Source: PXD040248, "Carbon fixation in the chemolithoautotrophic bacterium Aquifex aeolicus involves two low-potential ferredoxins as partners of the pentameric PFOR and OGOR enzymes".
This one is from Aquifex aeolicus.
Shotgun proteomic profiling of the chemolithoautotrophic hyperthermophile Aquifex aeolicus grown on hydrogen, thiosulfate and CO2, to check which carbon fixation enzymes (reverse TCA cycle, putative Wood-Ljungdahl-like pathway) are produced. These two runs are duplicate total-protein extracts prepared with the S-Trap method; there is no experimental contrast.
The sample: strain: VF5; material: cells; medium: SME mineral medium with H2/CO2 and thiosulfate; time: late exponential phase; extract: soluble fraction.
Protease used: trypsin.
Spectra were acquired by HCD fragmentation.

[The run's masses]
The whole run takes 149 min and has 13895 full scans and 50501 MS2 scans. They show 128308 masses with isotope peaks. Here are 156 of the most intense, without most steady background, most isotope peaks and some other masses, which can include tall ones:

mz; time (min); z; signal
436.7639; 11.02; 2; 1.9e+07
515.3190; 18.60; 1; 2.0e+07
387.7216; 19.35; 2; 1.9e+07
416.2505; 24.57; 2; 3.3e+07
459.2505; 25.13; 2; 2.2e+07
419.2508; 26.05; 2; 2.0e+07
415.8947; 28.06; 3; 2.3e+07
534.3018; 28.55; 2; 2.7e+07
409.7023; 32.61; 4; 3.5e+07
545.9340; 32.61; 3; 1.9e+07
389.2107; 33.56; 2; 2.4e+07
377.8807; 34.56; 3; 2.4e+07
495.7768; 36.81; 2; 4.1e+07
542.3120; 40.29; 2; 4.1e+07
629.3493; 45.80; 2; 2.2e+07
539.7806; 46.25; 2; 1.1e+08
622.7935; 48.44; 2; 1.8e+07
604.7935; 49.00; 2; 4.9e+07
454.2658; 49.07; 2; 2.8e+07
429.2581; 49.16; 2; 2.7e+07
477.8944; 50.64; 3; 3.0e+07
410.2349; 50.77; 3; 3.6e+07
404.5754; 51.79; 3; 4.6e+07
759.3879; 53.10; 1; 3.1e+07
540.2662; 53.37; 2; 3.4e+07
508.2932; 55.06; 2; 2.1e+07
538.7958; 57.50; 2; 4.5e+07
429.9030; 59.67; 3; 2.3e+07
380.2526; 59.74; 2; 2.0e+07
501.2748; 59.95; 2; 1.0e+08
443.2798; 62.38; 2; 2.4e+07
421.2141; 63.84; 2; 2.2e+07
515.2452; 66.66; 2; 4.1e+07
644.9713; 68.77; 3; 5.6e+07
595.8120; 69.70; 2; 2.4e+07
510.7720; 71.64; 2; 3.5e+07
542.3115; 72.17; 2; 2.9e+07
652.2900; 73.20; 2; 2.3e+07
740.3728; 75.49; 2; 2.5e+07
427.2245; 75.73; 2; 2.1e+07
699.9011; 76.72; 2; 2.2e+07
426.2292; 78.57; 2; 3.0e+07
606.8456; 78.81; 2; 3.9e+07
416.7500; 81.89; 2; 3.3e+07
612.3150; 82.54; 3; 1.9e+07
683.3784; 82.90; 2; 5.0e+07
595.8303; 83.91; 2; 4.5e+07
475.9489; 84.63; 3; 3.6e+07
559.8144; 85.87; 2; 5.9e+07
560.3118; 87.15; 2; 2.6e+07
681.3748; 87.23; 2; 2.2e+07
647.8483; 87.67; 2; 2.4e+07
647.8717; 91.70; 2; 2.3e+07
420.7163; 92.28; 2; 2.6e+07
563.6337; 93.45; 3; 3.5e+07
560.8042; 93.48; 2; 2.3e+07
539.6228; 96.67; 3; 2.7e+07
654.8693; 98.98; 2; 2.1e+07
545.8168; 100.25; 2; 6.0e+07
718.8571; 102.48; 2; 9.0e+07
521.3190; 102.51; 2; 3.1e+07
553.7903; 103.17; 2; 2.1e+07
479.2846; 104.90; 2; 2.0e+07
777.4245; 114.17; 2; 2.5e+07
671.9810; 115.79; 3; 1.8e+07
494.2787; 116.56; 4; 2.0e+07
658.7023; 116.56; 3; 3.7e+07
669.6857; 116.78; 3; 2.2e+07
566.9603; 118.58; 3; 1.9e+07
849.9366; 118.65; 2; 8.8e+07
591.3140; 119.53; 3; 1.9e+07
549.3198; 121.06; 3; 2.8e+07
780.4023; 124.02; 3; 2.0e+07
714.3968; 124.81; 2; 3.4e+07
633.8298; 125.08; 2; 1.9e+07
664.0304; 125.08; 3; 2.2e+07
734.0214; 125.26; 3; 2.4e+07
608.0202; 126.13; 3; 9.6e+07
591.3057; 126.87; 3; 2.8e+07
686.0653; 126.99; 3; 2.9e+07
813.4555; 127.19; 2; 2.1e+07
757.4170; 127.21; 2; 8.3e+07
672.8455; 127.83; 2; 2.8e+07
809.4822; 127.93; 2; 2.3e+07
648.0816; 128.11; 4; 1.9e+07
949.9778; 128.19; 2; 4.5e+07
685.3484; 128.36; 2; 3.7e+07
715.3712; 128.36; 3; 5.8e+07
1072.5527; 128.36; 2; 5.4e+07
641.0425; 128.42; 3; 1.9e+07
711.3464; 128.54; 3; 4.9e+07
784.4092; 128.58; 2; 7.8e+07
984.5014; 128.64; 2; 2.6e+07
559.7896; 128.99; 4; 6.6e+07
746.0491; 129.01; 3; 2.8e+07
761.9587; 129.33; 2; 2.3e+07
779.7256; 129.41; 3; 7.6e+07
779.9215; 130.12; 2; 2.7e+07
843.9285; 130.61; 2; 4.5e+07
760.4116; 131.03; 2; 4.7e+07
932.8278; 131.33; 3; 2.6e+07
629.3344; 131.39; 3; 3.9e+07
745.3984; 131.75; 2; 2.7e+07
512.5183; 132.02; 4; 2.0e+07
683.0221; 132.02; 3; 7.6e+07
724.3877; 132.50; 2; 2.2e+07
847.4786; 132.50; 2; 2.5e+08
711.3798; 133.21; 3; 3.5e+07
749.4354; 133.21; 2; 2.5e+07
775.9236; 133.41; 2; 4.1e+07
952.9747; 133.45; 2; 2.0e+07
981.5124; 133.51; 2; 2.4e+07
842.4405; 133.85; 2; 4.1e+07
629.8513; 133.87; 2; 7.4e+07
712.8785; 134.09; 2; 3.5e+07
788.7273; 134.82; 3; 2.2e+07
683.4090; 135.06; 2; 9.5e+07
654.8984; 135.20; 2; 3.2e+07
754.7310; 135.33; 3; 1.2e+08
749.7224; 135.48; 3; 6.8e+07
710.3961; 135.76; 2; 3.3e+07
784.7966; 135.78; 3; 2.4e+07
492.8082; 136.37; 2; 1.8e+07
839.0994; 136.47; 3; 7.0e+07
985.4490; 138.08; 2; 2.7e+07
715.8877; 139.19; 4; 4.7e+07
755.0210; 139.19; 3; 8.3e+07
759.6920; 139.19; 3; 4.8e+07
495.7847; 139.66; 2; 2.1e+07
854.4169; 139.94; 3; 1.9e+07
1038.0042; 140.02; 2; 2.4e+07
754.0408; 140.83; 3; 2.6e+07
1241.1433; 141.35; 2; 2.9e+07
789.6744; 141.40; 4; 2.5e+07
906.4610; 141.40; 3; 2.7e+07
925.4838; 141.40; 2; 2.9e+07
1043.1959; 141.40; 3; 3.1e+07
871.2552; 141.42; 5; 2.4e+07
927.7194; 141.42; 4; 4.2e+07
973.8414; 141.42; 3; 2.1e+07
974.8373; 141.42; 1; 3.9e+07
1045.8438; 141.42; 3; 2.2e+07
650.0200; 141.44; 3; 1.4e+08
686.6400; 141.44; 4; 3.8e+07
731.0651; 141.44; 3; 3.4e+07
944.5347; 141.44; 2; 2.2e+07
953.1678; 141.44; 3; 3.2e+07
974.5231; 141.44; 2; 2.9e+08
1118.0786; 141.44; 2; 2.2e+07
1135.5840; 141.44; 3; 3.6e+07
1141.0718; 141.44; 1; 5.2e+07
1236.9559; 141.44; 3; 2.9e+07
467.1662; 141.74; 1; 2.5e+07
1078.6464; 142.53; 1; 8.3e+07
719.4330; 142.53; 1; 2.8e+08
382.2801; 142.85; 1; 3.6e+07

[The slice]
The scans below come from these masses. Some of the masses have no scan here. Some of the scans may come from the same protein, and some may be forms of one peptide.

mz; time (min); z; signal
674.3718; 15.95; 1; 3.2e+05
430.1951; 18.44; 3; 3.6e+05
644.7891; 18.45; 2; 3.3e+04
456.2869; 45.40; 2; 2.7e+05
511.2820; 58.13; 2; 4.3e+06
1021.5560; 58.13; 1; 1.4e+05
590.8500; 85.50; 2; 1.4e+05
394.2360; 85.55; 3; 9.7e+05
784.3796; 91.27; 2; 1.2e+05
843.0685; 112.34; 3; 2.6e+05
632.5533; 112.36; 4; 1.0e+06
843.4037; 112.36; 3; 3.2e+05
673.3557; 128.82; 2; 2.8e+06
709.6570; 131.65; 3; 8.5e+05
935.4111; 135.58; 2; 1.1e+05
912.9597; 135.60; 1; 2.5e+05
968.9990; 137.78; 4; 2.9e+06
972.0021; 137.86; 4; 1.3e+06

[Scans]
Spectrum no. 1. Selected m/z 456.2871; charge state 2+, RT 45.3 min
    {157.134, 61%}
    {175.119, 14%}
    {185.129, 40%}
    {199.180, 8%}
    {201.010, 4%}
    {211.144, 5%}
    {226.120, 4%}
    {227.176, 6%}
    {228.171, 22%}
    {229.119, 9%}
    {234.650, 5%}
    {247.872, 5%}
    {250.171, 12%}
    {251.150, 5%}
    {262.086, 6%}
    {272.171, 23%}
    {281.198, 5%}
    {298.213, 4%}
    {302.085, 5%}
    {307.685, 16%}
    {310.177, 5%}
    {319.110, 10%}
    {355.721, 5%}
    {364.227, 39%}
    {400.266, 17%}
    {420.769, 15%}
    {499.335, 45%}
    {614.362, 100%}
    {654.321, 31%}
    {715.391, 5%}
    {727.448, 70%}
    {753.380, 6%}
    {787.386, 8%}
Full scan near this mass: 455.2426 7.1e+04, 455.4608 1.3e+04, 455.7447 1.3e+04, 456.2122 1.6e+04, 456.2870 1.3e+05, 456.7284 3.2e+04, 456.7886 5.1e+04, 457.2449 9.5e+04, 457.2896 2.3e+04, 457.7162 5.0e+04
Shortlist:
* ALIDVKPR (prob. 99%)
Source protein: Acetoin utilization protein (acuC2, O67877)
Matched peaks:
m/z 157.134: a2
m/z 175.119: y1
m/z 185.129: b2
m/z 199.180: LI-CO internal
m/z 227.176: LI internal
m/z 228.171: VK internal
m/z 229.119: ID internal
m/z 250.171: y4++
m/z 272.171: y2
m/z 298.213: b3
m/z 307.685: y5++
m/z 364.227: y6++
m/z 400.266: y3
m/z 420.769: y7++
m/z 499.335: y4
m/z 614.362: y5
m/z 727.448: y6

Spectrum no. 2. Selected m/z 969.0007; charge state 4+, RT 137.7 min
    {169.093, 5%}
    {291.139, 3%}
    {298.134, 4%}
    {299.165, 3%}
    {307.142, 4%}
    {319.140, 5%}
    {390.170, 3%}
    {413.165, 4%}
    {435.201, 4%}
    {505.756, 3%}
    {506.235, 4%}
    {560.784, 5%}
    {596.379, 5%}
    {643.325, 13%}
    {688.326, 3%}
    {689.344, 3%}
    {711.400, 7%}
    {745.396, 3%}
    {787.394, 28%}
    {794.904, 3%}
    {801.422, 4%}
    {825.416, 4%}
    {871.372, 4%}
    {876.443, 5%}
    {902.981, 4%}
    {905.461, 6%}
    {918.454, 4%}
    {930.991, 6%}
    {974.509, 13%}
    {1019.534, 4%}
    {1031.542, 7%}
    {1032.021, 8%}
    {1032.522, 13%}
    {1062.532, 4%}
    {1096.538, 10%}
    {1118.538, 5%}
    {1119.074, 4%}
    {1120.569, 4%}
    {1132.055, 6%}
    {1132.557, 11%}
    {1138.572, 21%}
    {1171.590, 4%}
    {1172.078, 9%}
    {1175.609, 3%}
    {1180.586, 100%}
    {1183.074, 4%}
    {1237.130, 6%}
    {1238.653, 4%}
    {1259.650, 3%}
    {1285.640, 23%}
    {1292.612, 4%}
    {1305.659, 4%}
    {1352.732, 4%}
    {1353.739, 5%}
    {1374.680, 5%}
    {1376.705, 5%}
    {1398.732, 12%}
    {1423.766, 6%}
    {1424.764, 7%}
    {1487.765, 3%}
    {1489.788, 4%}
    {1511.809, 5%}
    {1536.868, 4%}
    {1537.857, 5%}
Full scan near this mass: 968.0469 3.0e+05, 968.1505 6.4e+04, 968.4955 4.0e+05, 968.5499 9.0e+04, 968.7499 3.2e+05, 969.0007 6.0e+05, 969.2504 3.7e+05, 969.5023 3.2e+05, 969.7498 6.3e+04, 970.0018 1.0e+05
Shortlist:
* ILGLAQDPDSQFLIPAEDSGSNIISNRPGVFIAGAC(cam)K picked at isotope +2 (prob. 90%)
Source protein: Heterodisulfide reductase subunit A (hdrA, O66715)
Matched peaks:
m/z 307.142: y2
m/z 413.165: PAED internal
m/z 435.201: y4
m/z 506.235: y5
m/z 596.379: b6
m/z 688.326: PDSQFL internal
m/z 711.400: b7
m/z 745.396: y14++
m/z 787.394: y23+++
m/z 905.461: b9-H2O
m/z 930.991: y18++
m/z 974.509: y19++
m/z 1019.534: y10
m/z 1032.021: y20++
m/z 1032.522: y20++ isotope
m/z 1096.538: y21++
m/z 1120.569: b11-H2O
m/z 1132.055: y22++
m/z 1132.557: y22++ isotope
m/z 1138.572: b11
m/z 1171.590: y23-H2O++
m/z 1172.078: y23-NH3++
m/z 1180.586: y23++
m/z 1237.130: y24++
m/z 1285.640: b12
m/z 1376.705: y13
m/z 1398.732: b13
m/z 1489.788: y14
m/z 1511.809: b14

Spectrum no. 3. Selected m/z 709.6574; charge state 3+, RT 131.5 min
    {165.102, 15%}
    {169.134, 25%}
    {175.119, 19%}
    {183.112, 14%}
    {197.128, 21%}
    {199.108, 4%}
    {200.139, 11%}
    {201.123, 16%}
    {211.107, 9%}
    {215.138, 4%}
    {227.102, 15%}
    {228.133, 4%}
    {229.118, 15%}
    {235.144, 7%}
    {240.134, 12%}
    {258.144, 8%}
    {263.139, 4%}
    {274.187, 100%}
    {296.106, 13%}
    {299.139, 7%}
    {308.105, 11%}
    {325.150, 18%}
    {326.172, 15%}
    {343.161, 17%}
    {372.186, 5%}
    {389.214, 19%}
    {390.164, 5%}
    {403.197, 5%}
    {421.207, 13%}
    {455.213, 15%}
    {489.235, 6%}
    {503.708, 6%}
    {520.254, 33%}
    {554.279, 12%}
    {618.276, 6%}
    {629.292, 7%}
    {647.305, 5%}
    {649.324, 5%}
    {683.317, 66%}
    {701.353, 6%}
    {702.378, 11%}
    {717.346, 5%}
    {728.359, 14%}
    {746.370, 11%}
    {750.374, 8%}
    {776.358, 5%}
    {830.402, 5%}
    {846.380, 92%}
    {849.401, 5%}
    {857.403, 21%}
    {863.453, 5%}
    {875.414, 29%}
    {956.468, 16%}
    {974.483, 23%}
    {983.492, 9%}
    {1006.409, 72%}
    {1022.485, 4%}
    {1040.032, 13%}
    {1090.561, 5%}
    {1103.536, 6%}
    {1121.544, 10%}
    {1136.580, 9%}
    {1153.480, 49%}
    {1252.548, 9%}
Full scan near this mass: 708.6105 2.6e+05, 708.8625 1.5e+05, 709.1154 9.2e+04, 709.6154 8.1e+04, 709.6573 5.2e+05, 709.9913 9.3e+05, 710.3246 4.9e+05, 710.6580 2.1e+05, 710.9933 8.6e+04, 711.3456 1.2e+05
Shortlist:
* EKYPEVEVFC(cam)YYMDVR (prob. 99%)
Source protein: Heterodisulfide reductase subunit A (hdrA, O66715)
Matched peaks:
m/z 175.119: y1
m/z 199.108: PE-CO internal
m/z 201.123: EV-CO internal
m/z 211.107: b3++
m/z 227.102: PE internal
m/z 229.118: EV internal
m/z 240.134: b2-H2O
m/z 258.144: b2
m/z 274.187: y2
m/z 308.105: FC(cam) internal
m/z 326.172: PEV internal
m/z 372.186: y3-NH3
m/z 389.214: y3
m/z 390.164: YPE internal
m/z 403.197: b3-H2O
m/z 421.207: b3
m/z 455.213: PEVE internal
m/z 489.235: YPEV internal
m/z 503.708: y7++
m/z 520.254: y4
m/z 554.279: PEVEV internal
m/z 629.292: b5-H2O
m/z 647.305: b5
m/z 683.317: y5
m/z 701.353: PEVEVF internal
m/z 728.359: b6-H2O
m/z 746.370: b6
m/z 846.380: y6
m/z 857.403: b7-H2O
m/z 875.414: b7
m/z 956.468: b8-H2O
m/z 974.483: b8
m/z 1006.409: y7
m/z 1103.536: b9-H2O
m/z 1121.544: b9
m/z 1153.480: y8
m/z 1252.548: y9

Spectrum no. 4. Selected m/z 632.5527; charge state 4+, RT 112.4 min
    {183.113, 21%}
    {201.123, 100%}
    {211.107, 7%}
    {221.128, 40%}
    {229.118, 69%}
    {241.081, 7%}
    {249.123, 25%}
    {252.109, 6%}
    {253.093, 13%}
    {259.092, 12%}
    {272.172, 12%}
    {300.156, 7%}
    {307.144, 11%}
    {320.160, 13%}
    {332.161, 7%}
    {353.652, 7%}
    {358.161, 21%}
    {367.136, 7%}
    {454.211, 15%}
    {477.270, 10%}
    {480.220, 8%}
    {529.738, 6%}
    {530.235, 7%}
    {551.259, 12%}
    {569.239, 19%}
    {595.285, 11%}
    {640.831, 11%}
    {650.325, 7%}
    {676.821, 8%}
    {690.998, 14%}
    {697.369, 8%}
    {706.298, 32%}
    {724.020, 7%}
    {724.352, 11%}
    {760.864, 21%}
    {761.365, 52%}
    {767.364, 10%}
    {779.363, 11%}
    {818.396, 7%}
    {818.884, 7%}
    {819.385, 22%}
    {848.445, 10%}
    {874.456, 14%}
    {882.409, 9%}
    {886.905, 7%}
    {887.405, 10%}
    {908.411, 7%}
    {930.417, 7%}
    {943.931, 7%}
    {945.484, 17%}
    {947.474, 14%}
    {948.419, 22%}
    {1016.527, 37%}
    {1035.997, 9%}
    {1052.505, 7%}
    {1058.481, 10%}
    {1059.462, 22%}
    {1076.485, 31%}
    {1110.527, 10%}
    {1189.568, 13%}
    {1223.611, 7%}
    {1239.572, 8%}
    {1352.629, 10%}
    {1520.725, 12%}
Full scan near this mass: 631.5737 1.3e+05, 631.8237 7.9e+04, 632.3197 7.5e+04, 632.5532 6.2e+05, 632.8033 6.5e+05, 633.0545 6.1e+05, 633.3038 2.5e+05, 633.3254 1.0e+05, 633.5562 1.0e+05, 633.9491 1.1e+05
Shortlist:
* VEEVALNHDPAYIQEIHDFC(cam)K (prob. 99%)
Source protein: Acetoin utilization protein (acuC2, O67877)
Matched peaks:
m/z 201.123: a2
m/z 211.107: b2-H2O
m/z 229.118: b2
m/z 241.081: EE-H2O internal
m/z 252.109: NH internal
m/z 253.093: HD internal
m/z 259.092: EE internal
m/z 300.156: EVA internal
m/z 307.144: y2
m/z 332.161: PAY internal
m/z 353.652: y5++
m/z 358.161: b3
m/z 367.136: NHD internal
m/z 454.211: y3
m/z 480.220: LNHD internal
m/z 529.738: y8-H2O++
m/z 530.235: y8-NH3++
m/z 569.239: y4
m/z 595.285: y9++
m/z 676.821: y10++
m/z 690.998: y17+++
m/z 706.298: y5
m/z 724.020: y18+++
m/z 724.352: y18+++ isotope
m/z 760.864: y12++
m/z 819.385: y6
m/z 886.905: y14++
m/z 887.405: y14++ isotope
m/z 930.417: y7-H2O
m/z 943.931: y15++
m/z 948.419: y7
m/z 1035.997: y17++
m/z 1058.481: y8-H2O
m/z 1059.462: y8-NH3
m/z 1076.485: y8
m/z 1189.568: y9
m/z 1352.629: y10
m/z 1520.725: y12
Probably mixed in: TFAAIEDIAEGK/2 at m/z 632.83, with b2 249.123, b3 320.160, y7 761.365, y8 874.456, y9 945.484, y10 1016.527

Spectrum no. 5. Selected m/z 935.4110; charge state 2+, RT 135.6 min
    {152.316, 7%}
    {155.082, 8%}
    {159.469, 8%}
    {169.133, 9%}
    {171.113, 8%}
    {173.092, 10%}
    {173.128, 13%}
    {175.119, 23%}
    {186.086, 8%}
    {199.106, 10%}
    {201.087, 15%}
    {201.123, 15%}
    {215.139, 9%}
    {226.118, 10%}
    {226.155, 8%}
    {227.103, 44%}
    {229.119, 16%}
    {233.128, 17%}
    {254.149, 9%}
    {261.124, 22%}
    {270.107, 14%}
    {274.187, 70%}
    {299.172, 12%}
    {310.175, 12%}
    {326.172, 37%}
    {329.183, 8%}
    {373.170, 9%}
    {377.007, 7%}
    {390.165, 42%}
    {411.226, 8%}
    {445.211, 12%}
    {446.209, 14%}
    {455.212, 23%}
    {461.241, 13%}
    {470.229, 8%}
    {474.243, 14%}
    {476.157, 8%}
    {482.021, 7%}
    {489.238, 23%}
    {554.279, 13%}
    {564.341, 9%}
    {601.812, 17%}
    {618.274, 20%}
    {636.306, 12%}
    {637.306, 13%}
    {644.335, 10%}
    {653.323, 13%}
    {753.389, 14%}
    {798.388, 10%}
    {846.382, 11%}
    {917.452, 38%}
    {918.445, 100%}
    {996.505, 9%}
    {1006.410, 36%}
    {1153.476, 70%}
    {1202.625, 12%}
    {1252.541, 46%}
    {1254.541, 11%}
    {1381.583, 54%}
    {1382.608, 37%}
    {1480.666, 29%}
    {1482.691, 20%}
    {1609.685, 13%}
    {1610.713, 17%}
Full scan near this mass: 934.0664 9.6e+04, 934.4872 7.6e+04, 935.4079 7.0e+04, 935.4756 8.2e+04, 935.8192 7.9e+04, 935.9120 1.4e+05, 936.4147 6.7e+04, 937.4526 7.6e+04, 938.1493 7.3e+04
Against scan 3, the neutral mass is about 257.14 Da lighter. The peaks in common include that scan's y1, y2, y6, y7, y8 and y9. Shifted by that mass: that scan's b5 to 390.165 (b3 here), b6 to 489.238 (b4 here), b7 to 618.274 (b5 here).
Shortlist:
* YPEVEVFC(cam)YYMDVR (prob. 99%)
Source protein: Heterodisulfide reductase subunit A (hdrA, O66715)
Matched peaks:
m/z 175.119: y1
m/z 233.128: a2
m/z 261.124: b2
m/z 274.187: y2
m/z 326.172: PEV internal
m/z 390.165: b3
m/z 455.212: PEVE internal
m/z 461.241: a4
m/z 489.238: b4
m/z 554.279: PEVEV internal
m/z 618.274: b5
m/z 846.382: y6
m/z 1006.410: y7
m/z 1153.476: y8
m/z 1252.541: y9
m/z 1381.583: y10
m/z 1480.666: y11
m/z 1609.685: y12

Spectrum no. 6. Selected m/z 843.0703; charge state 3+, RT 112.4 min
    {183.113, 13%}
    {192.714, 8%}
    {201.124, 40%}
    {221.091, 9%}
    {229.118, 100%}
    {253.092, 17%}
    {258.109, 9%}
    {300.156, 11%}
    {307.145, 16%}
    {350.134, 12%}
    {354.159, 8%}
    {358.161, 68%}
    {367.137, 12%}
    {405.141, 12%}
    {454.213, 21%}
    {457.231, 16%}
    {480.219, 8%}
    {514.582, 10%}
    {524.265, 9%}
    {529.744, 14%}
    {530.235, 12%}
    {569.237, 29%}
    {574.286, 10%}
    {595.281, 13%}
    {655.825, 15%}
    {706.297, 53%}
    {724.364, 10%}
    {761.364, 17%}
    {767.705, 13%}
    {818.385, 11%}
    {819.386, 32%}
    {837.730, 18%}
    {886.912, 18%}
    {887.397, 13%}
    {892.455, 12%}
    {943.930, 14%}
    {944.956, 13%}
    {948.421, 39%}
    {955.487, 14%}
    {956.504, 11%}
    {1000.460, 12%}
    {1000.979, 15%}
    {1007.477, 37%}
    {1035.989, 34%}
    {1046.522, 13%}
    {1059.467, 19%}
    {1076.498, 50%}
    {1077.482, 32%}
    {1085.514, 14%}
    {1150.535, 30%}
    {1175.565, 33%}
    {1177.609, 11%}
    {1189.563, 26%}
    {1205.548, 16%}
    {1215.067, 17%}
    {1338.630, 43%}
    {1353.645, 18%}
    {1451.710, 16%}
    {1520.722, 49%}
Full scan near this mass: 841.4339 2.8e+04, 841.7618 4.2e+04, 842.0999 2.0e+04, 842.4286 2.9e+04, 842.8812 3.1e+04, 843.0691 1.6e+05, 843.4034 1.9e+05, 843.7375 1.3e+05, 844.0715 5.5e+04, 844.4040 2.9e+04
The same neutral mass as scan 4, in a different charge state and at about the same time. The peaks in common include that scan's y7, y8, y9, y9++, y12, y14++, y15++ and y17++.
Shortlist:
* VEEVALNHDPAYIQEIHDFC(cam)K (prob. 99%)
Source protein: Acetoin utilization protein (acuC2, O67877)
Matched peaks:
m/z 201.124: a2
m/z 229.118: b2
m/z 253.092: HD internal
m/z 258.109: QE internal
m/z 300.156: EVA internal
m/z 307.145: y2
m/z 358.161: b3
m/z 367.137: NHD internal
m/z 454.213: y3
m/z 457.231: b4
m/z 480.219: LNHD internal
m/z 529.744: y8-H2O++
m/z 530.235: y8-NH3++
m/z 569.237: y4
m/z 595.281: y9++
m/z 706.297: y5
m/z 818.385: y13++
m/z 819.386: y6
m/z 886.912: y14++
m/z 892.455: b8
m/z 943.930: y15++
m/z 948.421: y7
m/z 1000.460: y16++
m/z 1007.477: b9
m/z 1035.989: y17++
m/z 1059.467: y8-NH3
m/z 1076.498: y8
m/z 1085.514: y18++
m/z 1175.565: b11
m/z 1189.563: y9
m/z 1205.548: y20-H2O++
m/z 1338.630: b12
m/z 1451.710: b13
m/z 1520.722: y12

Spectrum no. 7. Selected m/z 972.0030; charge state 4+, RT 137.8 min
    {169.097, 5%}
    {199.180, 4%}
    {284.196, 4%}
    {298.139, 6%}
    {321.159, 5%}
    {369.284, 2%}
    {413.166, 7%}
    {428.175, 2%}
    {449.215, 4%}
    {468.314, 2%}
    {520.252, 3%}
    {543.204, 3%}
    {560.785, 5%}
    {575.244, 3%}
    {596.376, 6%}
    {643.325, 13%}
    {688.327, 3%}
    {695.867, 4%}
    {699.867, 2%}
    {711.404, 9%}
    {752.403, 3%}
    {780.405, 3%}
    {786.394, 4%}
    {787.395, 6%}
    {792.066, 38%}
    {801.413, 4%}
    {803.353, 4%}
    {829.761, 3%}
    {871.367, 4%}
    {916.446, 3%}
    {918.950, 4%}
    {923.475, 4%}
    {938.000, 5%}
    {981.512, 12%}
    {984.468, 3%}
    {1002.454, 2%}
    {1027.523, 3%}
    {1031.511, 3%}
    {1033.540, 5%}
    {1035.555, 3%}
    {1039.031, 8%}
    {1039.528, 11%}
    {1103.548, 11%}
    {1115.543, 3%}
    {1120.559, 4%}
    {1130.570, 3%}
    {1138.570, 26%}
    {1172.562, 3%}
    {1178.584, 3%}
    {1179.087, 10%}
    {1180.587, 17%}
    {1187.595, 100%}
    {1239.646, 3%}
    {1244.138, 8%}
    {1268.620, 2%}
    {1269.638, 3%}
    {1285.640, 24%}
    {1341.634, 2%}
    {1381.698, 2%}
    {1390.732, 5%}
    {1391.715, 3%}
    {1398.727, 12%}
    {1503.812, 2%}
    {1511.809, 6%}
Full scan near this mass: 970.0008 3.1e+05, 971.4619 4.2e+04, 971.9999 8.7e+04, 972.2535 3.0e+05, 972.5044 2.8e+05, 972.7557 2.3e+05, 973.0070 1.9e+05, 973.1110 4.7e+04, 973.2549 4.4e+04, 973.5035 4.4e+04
Shortlist:
* ILGLAQDPDSQFLIPAEDSGSNIISNRPGVFIAGAC(pam)K (prob. 75%)
Source protein: Heterodisulfide reductase subunit A (hdrA, O66715), if the peptide is right
Matched peaks:
m/z 169.097: PA internal
m/z 199.180: a2
m/z 284.196: b3
m/z 298.139: PAE internal
m/z 321.159: y2
m/z 413.166: PAED internal
m/z 428.175: PDSQ internal
m/z 449.215: y4
m/z 468.314: b5
m/z 520.252: y5
m/z 575.244: PDSQF internal
m/z 596.376: b6
m/z 688.327: PDSQFL internal
m/z 695.867: y13++
m/z 711.404: b7
m/z 752.403: y14++
m/z 780.405: y7
m/z 792.066: y23+++
m/z 829.761: y24+++
m/z 923.475: b9
m/z 938.000: y18++
m/z 981.512: y19++
m/z 1033.540: y10
m/z 1039.031: y20++
m/z 1039.528: y20++ isotope
m/z 1103.548: y21++
m/z 1120.559: b11-H2O
m/z 1138.570: b11
m/z 1178.584: y23-H2O++
m/z 1179.087: y23-NH3++
m/z 1187.595: y23++
m/z 1244.138: y24++
m/z 1268.620: b12-NH3
m/z 1285.640: b12
m/z 1381.698: b13-NH3
m/z 1390.732: y13
m/z 1398.727: b13
m/z 1503.812: y14
m/z 1511.809: b14

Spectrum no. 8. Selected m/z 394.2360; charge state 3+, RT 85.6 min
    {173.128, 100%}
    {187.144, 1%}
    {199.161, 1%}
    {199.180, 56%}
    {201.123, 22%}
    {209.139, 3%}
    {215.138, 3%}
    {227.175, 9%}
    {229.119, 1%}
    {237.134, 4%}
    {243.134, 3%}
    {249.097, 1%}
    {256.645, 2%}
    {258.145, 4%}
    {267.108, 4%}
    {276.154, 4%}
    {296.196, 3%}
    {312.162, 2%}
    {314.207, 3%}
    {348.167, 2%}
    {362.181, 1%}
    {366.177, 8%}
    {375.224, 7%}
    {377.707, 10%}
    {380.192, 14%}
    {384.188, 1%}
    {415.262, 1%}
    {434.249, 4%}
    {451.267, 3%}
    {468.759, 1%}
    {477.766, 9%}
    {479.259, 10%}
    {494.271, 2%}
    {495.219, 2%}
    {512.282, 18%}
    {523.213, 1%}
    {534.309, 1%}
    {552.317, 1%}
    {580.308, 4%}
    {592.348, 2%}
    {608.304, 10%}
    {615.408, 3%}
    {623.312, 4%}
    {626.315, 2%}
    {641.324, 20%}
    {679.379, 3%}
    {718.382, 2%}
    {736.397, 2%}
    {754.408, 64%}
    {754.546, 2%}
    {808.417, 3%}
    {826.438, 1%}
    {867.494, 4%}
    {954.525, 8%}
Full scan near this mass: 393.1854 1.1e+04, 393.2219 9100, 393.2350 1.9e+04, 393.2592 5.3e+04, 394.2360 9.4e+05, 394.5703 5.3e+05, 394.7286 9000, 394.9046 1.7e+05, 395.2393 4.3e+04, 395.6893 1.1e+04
Shortlist:
* LISILEHVEK (prob. 99%)
Source protein: Acetoin utilization protein (acuC2, O67877)
Matched peaks:
m/z 173.128: IS-CO internal
m/z 199.180: a2
m/z 201.123: IS internal
m/z 209.139: HV-CO internal
m/z 215.138: LE-CO internal
m/z 227.175: b2
m/z 229.119: VE internal
m/z 237.134: HV internal
m/z 243.134: LE internal
m/z 249.097: EH-H2O internal
m/z 256.645: y4++
m/z 258.145: y2-H2O
m/z 267.108: EH internal
m/z 276.154: y2
m/z 296.196: b3-H2O
m/z 312.162: y5-H2O++
m/z 314.207: b3
m/z 348.167: EHV-H2O internal
m/z 362.181: LEH-H2O internal
m/z 366.177: EHV internal
m/z 375.224: y3
m/z 377.707: y6++
m/z 380.192: LEH internal
m/z 434.249: y7++
m/z 468.759: y8-H2O++
m/z 477.766: y8++
m/z 479.259: LEHV internal
m/z 494.271: y4-H2O
m/z 495.219: EHVE internal
m/z 512.282: y4
m/z 534.309: y9++
m/z 623.312: y5-H2O
m/z 641.324: y5
m/z 736.397: y6-H2O
m/z 754.408: y6
m/z 867.494: y7
m/z 954.525: y8

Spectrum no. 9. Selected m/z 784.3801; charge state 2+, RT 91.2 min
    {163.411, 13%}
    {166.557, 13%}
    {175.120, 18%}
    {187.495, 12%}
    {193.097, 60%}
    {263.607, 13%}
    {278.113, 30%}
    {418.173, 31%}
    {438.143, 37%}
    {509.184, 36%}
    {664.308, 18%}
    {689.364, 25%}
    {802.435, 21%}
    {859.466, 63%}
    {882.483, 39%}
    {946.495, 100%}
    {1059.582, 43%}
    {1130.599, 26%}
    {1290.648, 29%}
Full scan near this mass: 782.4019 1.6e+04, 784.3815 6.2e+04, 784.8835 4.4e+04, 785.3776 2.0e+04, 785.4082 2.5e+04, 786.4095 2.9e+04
Shortlist:
* (cam)-YGC(cam)ALSGLQGSEIR (prob. 75%)
Source protein: Heterodisulfide reductase subunit A (hdrA, O66715), if the peptide is right
Matched peaks:
m/z 175.120: y1
m/z 193.097: a1
m/z 278.113: b2
m/z 438.143: b3
m/z 509.184: b4
m/z 689.364: y6
m/z 802.435: y7
m/z 859.466: y8
m/z 946.495: y9
m/z 1059.582: y10
m/z 1290.648: y12

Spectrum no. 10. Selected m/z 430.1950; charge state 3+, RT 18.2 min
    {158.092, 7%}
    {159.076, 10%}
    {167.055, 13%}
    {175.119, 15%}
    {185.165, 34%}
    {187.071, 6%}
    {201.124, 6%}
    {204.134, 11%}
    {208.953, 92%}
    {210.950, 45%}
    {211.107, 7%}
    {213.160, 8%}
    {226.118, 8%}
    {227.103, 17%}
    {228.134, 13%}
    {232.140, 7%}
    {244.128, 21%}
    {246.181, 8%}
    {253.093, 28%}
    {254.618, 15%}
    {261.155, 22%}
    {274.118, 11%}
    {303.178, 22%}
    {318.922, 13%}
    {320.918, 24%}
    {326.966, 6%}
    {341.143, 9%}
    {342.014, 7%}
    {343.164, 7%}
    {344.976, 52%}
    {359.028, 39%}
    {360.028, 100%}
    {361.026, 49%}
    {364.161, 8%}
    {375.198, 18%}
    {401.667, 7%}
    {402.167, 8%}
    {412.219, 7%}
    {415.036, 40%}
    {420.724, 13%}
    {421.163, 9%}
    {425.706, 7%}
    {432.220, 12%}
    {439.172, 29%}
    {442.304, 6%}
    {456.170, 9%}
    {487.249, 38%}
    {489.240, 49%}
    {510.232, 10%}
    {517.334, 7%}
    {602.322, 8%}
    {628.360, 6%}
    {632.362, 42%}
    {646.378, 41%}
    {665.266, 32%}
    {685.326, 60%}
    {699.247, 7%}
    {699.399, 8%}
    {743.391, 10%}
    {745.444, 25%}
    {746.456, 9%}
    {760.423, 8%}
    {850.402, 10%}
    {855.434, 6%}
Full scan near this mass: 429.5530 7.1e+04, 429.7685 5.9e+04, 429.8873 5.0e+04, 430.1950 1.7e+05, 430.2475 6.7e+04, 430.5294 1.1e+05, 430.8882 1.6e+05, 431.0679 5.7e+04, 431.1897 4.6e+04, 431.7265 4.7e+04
Shortlist:
* HDWPEHPENK (prob. 99%)
Source protein: Acetoin utilization protein (acuC2, O67877)
Matched peaks:
m/z 244.128: y4++
m/z 253.093: b2
m/z 261.155: y2
m/z 401.667: b6++
m/z 421.163: b3-H2O
m/z 425.706: y7++
m/z 439.172: b3
m/z 487.249: y4
m/z 510.232: y8-NH3++
m/z 665.266: b5
m/z 850.402: y7
Probably mixed in: VRQEGDLGEAGR/3 at m/z 429.55, with y1 175.119, y2 232.140, y3 303.178, y4 432.220, y5 489.240, y6 602.322, b6 685.326, b8 855.434

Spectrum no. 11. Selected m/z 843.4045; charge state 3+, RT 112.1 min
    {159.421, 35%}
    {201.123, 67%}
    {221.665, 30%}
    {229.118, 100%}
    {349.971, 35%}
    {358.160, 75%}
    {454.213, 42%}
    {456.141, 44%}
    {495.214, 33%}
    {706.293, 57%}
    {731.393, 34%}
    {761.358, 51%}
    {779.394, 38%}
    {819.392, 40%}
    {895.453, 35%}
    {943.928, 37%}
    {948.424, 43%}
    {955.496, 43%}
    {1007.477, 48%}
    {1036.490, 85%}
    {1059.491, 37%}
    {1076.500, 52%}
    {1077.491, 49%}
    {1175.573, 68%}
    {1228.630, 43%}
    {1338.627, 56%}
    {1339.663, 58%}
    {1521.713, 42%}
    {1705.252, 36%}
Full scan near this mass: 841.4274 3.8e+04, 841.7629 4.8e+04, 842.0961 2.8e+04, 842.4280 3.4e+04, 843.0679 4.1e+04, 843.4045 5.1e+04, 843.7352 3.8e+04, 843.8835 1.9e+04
Shortlist:
* VEEVALNHDPAYIQEIHDFC(cam)K picked at isotope +1 (prob. 95%)
Source protein: Acetoin utilization protein (acuC2, O67877)
Matched peaks:
m/z 201.123: a2
m/z 229.118: b2
m/z 358.160: b3
m/z 454.213: y3
m/z 706.293: y5
m/z 819.392: y6
m/z 943.928: y15++
m/z 948.424: y7
m/z 1007.477: b9
m/z 1175.573: b11
m/z 1338.627: b12

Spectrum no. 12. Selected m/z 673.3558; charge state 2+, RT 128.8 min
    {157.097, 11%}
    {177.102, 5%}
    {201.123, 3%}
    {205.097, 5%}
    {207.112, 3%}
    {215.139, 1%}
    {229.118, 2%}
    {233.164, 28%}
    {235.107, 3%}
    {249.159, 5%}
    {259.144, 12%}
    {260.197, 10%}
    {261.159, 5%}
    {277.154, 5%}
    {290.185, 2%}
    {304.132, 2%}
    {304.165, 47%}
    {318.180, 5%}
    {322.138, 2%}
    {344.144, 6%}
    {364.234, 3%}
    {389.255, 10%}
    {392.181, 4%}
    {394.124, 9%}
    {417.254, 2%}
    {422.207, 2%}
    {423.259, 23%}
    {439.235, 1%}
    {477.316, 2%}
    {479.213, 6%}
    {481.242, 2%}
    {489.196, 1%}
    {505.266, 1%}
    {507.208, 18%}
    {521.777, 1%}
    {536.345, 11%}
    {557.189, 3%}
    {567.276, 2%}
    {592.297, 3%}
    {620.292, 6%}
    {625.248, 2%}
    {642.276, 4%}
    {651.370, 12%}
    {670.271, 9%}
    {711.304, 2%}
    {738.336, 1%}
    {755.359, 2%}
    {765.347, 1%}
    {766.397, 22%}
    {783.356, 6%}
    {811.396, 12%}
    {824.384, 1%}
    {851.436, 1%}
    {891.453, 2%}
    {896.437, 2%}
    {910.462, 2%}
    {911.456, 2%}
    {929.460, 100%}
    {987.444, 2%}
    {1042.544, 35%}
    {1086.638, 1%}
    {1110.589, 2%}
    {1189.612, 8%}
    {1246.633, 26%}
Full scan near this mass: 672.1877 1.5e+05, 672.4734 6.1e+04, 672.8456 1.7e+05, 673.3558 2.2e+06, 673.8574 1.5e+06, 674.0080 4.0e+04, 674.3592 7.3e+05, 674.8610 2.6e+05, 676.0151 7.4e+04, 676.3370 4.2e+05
Shortlist:
* VGFIYDDIYLK (prob. 99%)
Source protein: Acetoin utilization protein (acuC2, O67877)
Matched peaks:
m/z 157.097: b2
m/z 177.102: GF-CO internal
m/z 201.123: DI-CO internal
m/z 205.097: GF internal
m/z 229.118: DI internal
m/z 233.164: FI-CO internal
m/z 249.159: IY-CO internal
m/z 260.197: y2
m/z 261.159: FI internal
m/z 277.154: IY internal
m/z 304.165: b3
m/z 318.180: GFI internal
m/z 344.144: DDI internal
m/z 392.181: IYD internal
m/z 394.124: YDD internal
m/z 423.259: y3
m/z 481.242: GFIY internal
m/z 505.266: DIYL internal
m/z 507.208: IYDD internal
m/z 521.777: y8++
m/z 536.345: y4
m/z 651.370: y5
m/z 766.397: y6
m/z 911.456: y7-H2O
m/z 929.460: y7
m/z 1042.544: y8
m/z 1189.612: y9
m/z 1246.633: y10

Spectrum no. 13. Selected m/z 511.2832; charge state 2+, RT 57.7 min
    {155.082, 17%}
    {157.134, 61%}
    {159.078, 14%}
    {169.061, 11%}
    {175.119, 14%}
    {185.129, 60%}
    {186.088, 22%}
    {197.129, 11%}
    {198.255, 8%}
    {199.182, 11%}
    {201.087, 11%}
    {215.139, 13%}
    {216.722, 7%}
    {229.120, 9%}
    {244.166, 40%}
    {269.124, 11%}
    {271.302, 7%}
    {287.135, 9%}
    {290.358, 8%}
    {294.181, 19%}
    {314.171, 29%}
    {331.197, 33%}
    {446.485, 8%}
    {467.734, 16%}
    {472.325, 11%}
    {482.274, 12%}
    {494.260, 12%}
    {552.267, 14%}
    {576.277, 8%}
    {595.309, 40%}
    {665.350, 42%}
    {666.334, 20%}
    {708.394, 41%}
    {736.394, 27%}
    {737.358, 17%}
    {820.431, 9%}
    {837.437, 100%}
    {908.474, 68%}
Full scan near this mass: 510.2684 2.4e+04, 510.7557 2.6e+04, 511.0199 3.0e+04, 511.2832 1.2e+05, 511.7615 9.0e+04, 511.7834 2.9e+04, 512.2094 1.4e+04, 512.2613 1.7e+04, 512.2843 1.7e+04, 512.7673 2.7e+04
Shortlist:
* IAEITYSPK (prob. 99%)
Source protein: Heterodisulfide reductase subunit A (hdrA, O66715)
Matched peaks:
m/z 157.134: a2
m/z 185.129: b2
m/z 197.129: IT-H2O internal
m/z 201.087: AE internal
m/z 215.139: IT internal
m/z 244.166: y2
m/z 314.171: b3
m/z 331.197: y3
m/z 494.260: y4
m/z 595.309: y5
m/z 708.394: y6
m/z 837.437: y7
m/z 908.474: y8

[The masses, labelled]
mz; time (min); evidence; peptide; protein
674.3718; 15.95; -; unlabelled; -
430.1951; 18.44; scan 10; HDWPEHPENK; acuC2
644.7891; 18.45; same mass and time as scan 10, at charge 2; HDWPEHPENK; acuC2
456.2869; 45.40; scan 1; ALIDVKPR; acuC2
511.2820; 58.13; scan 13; IAEITYSPK; hdrA
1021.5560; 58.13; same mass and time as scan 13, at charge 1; IAEITYSPK; hdrA
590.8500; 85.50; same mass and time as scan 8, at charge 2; LISILEHVEK; acuC2
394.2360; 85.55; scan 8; LISILEHVEK; acuC2
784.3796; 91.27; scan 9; (cam)-YGC(cam)ALSGLQGSEIR (uncertain); hdrA, if the peptide is right
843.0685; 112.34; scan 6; VEEVALNHDPAYIQEIHDFC(cam)K; acuC2
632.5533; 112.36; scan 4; VEEVALNHDPAYIQEIHDFC(cam)K; acuC2
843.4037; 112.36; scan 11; VEEVALNHDPAYIQEIHDFC(cam)K picked at isotope +1; acuC2
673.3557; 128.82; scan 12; VGFIYDDIYLK; acuC2
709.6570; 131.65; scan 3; EKYPEVEVFC(cam)YYMDVR; hdrA
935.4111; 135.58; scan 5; YPEVEVFC(cam)YYMDVR; hdrA
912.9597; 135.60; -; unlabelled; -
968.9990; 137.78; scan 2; ILGLAQDPDSQFLIPAEDSGSNIISNRPGVFIAGAC(cam)K picked at isotope +2; hdrA
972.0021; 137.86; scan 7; ILGLAQDPDSQFLIPAEDSGSNIISNRPGVFIAGAC(pam)K (uncertain); hdrA, if the peptide is right

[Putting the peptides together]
- Scans 1, 4, 6, 8, 10, 11 and 12: 5 peptides of Acetoin utilization protein (acuC2, O67877). These scans cover residues 4-24, 27-36, 42-49 and 53-73 of its 310 residues.
- Scans 2, 3, 5 and 13: 4 peptides of Heterodisulfide reductase subunit A (hdrA, O66715). These scans cover residues 196-211, 237-245 and 287-323 of its 352 residues. Scans 7 and 9 may belong here too.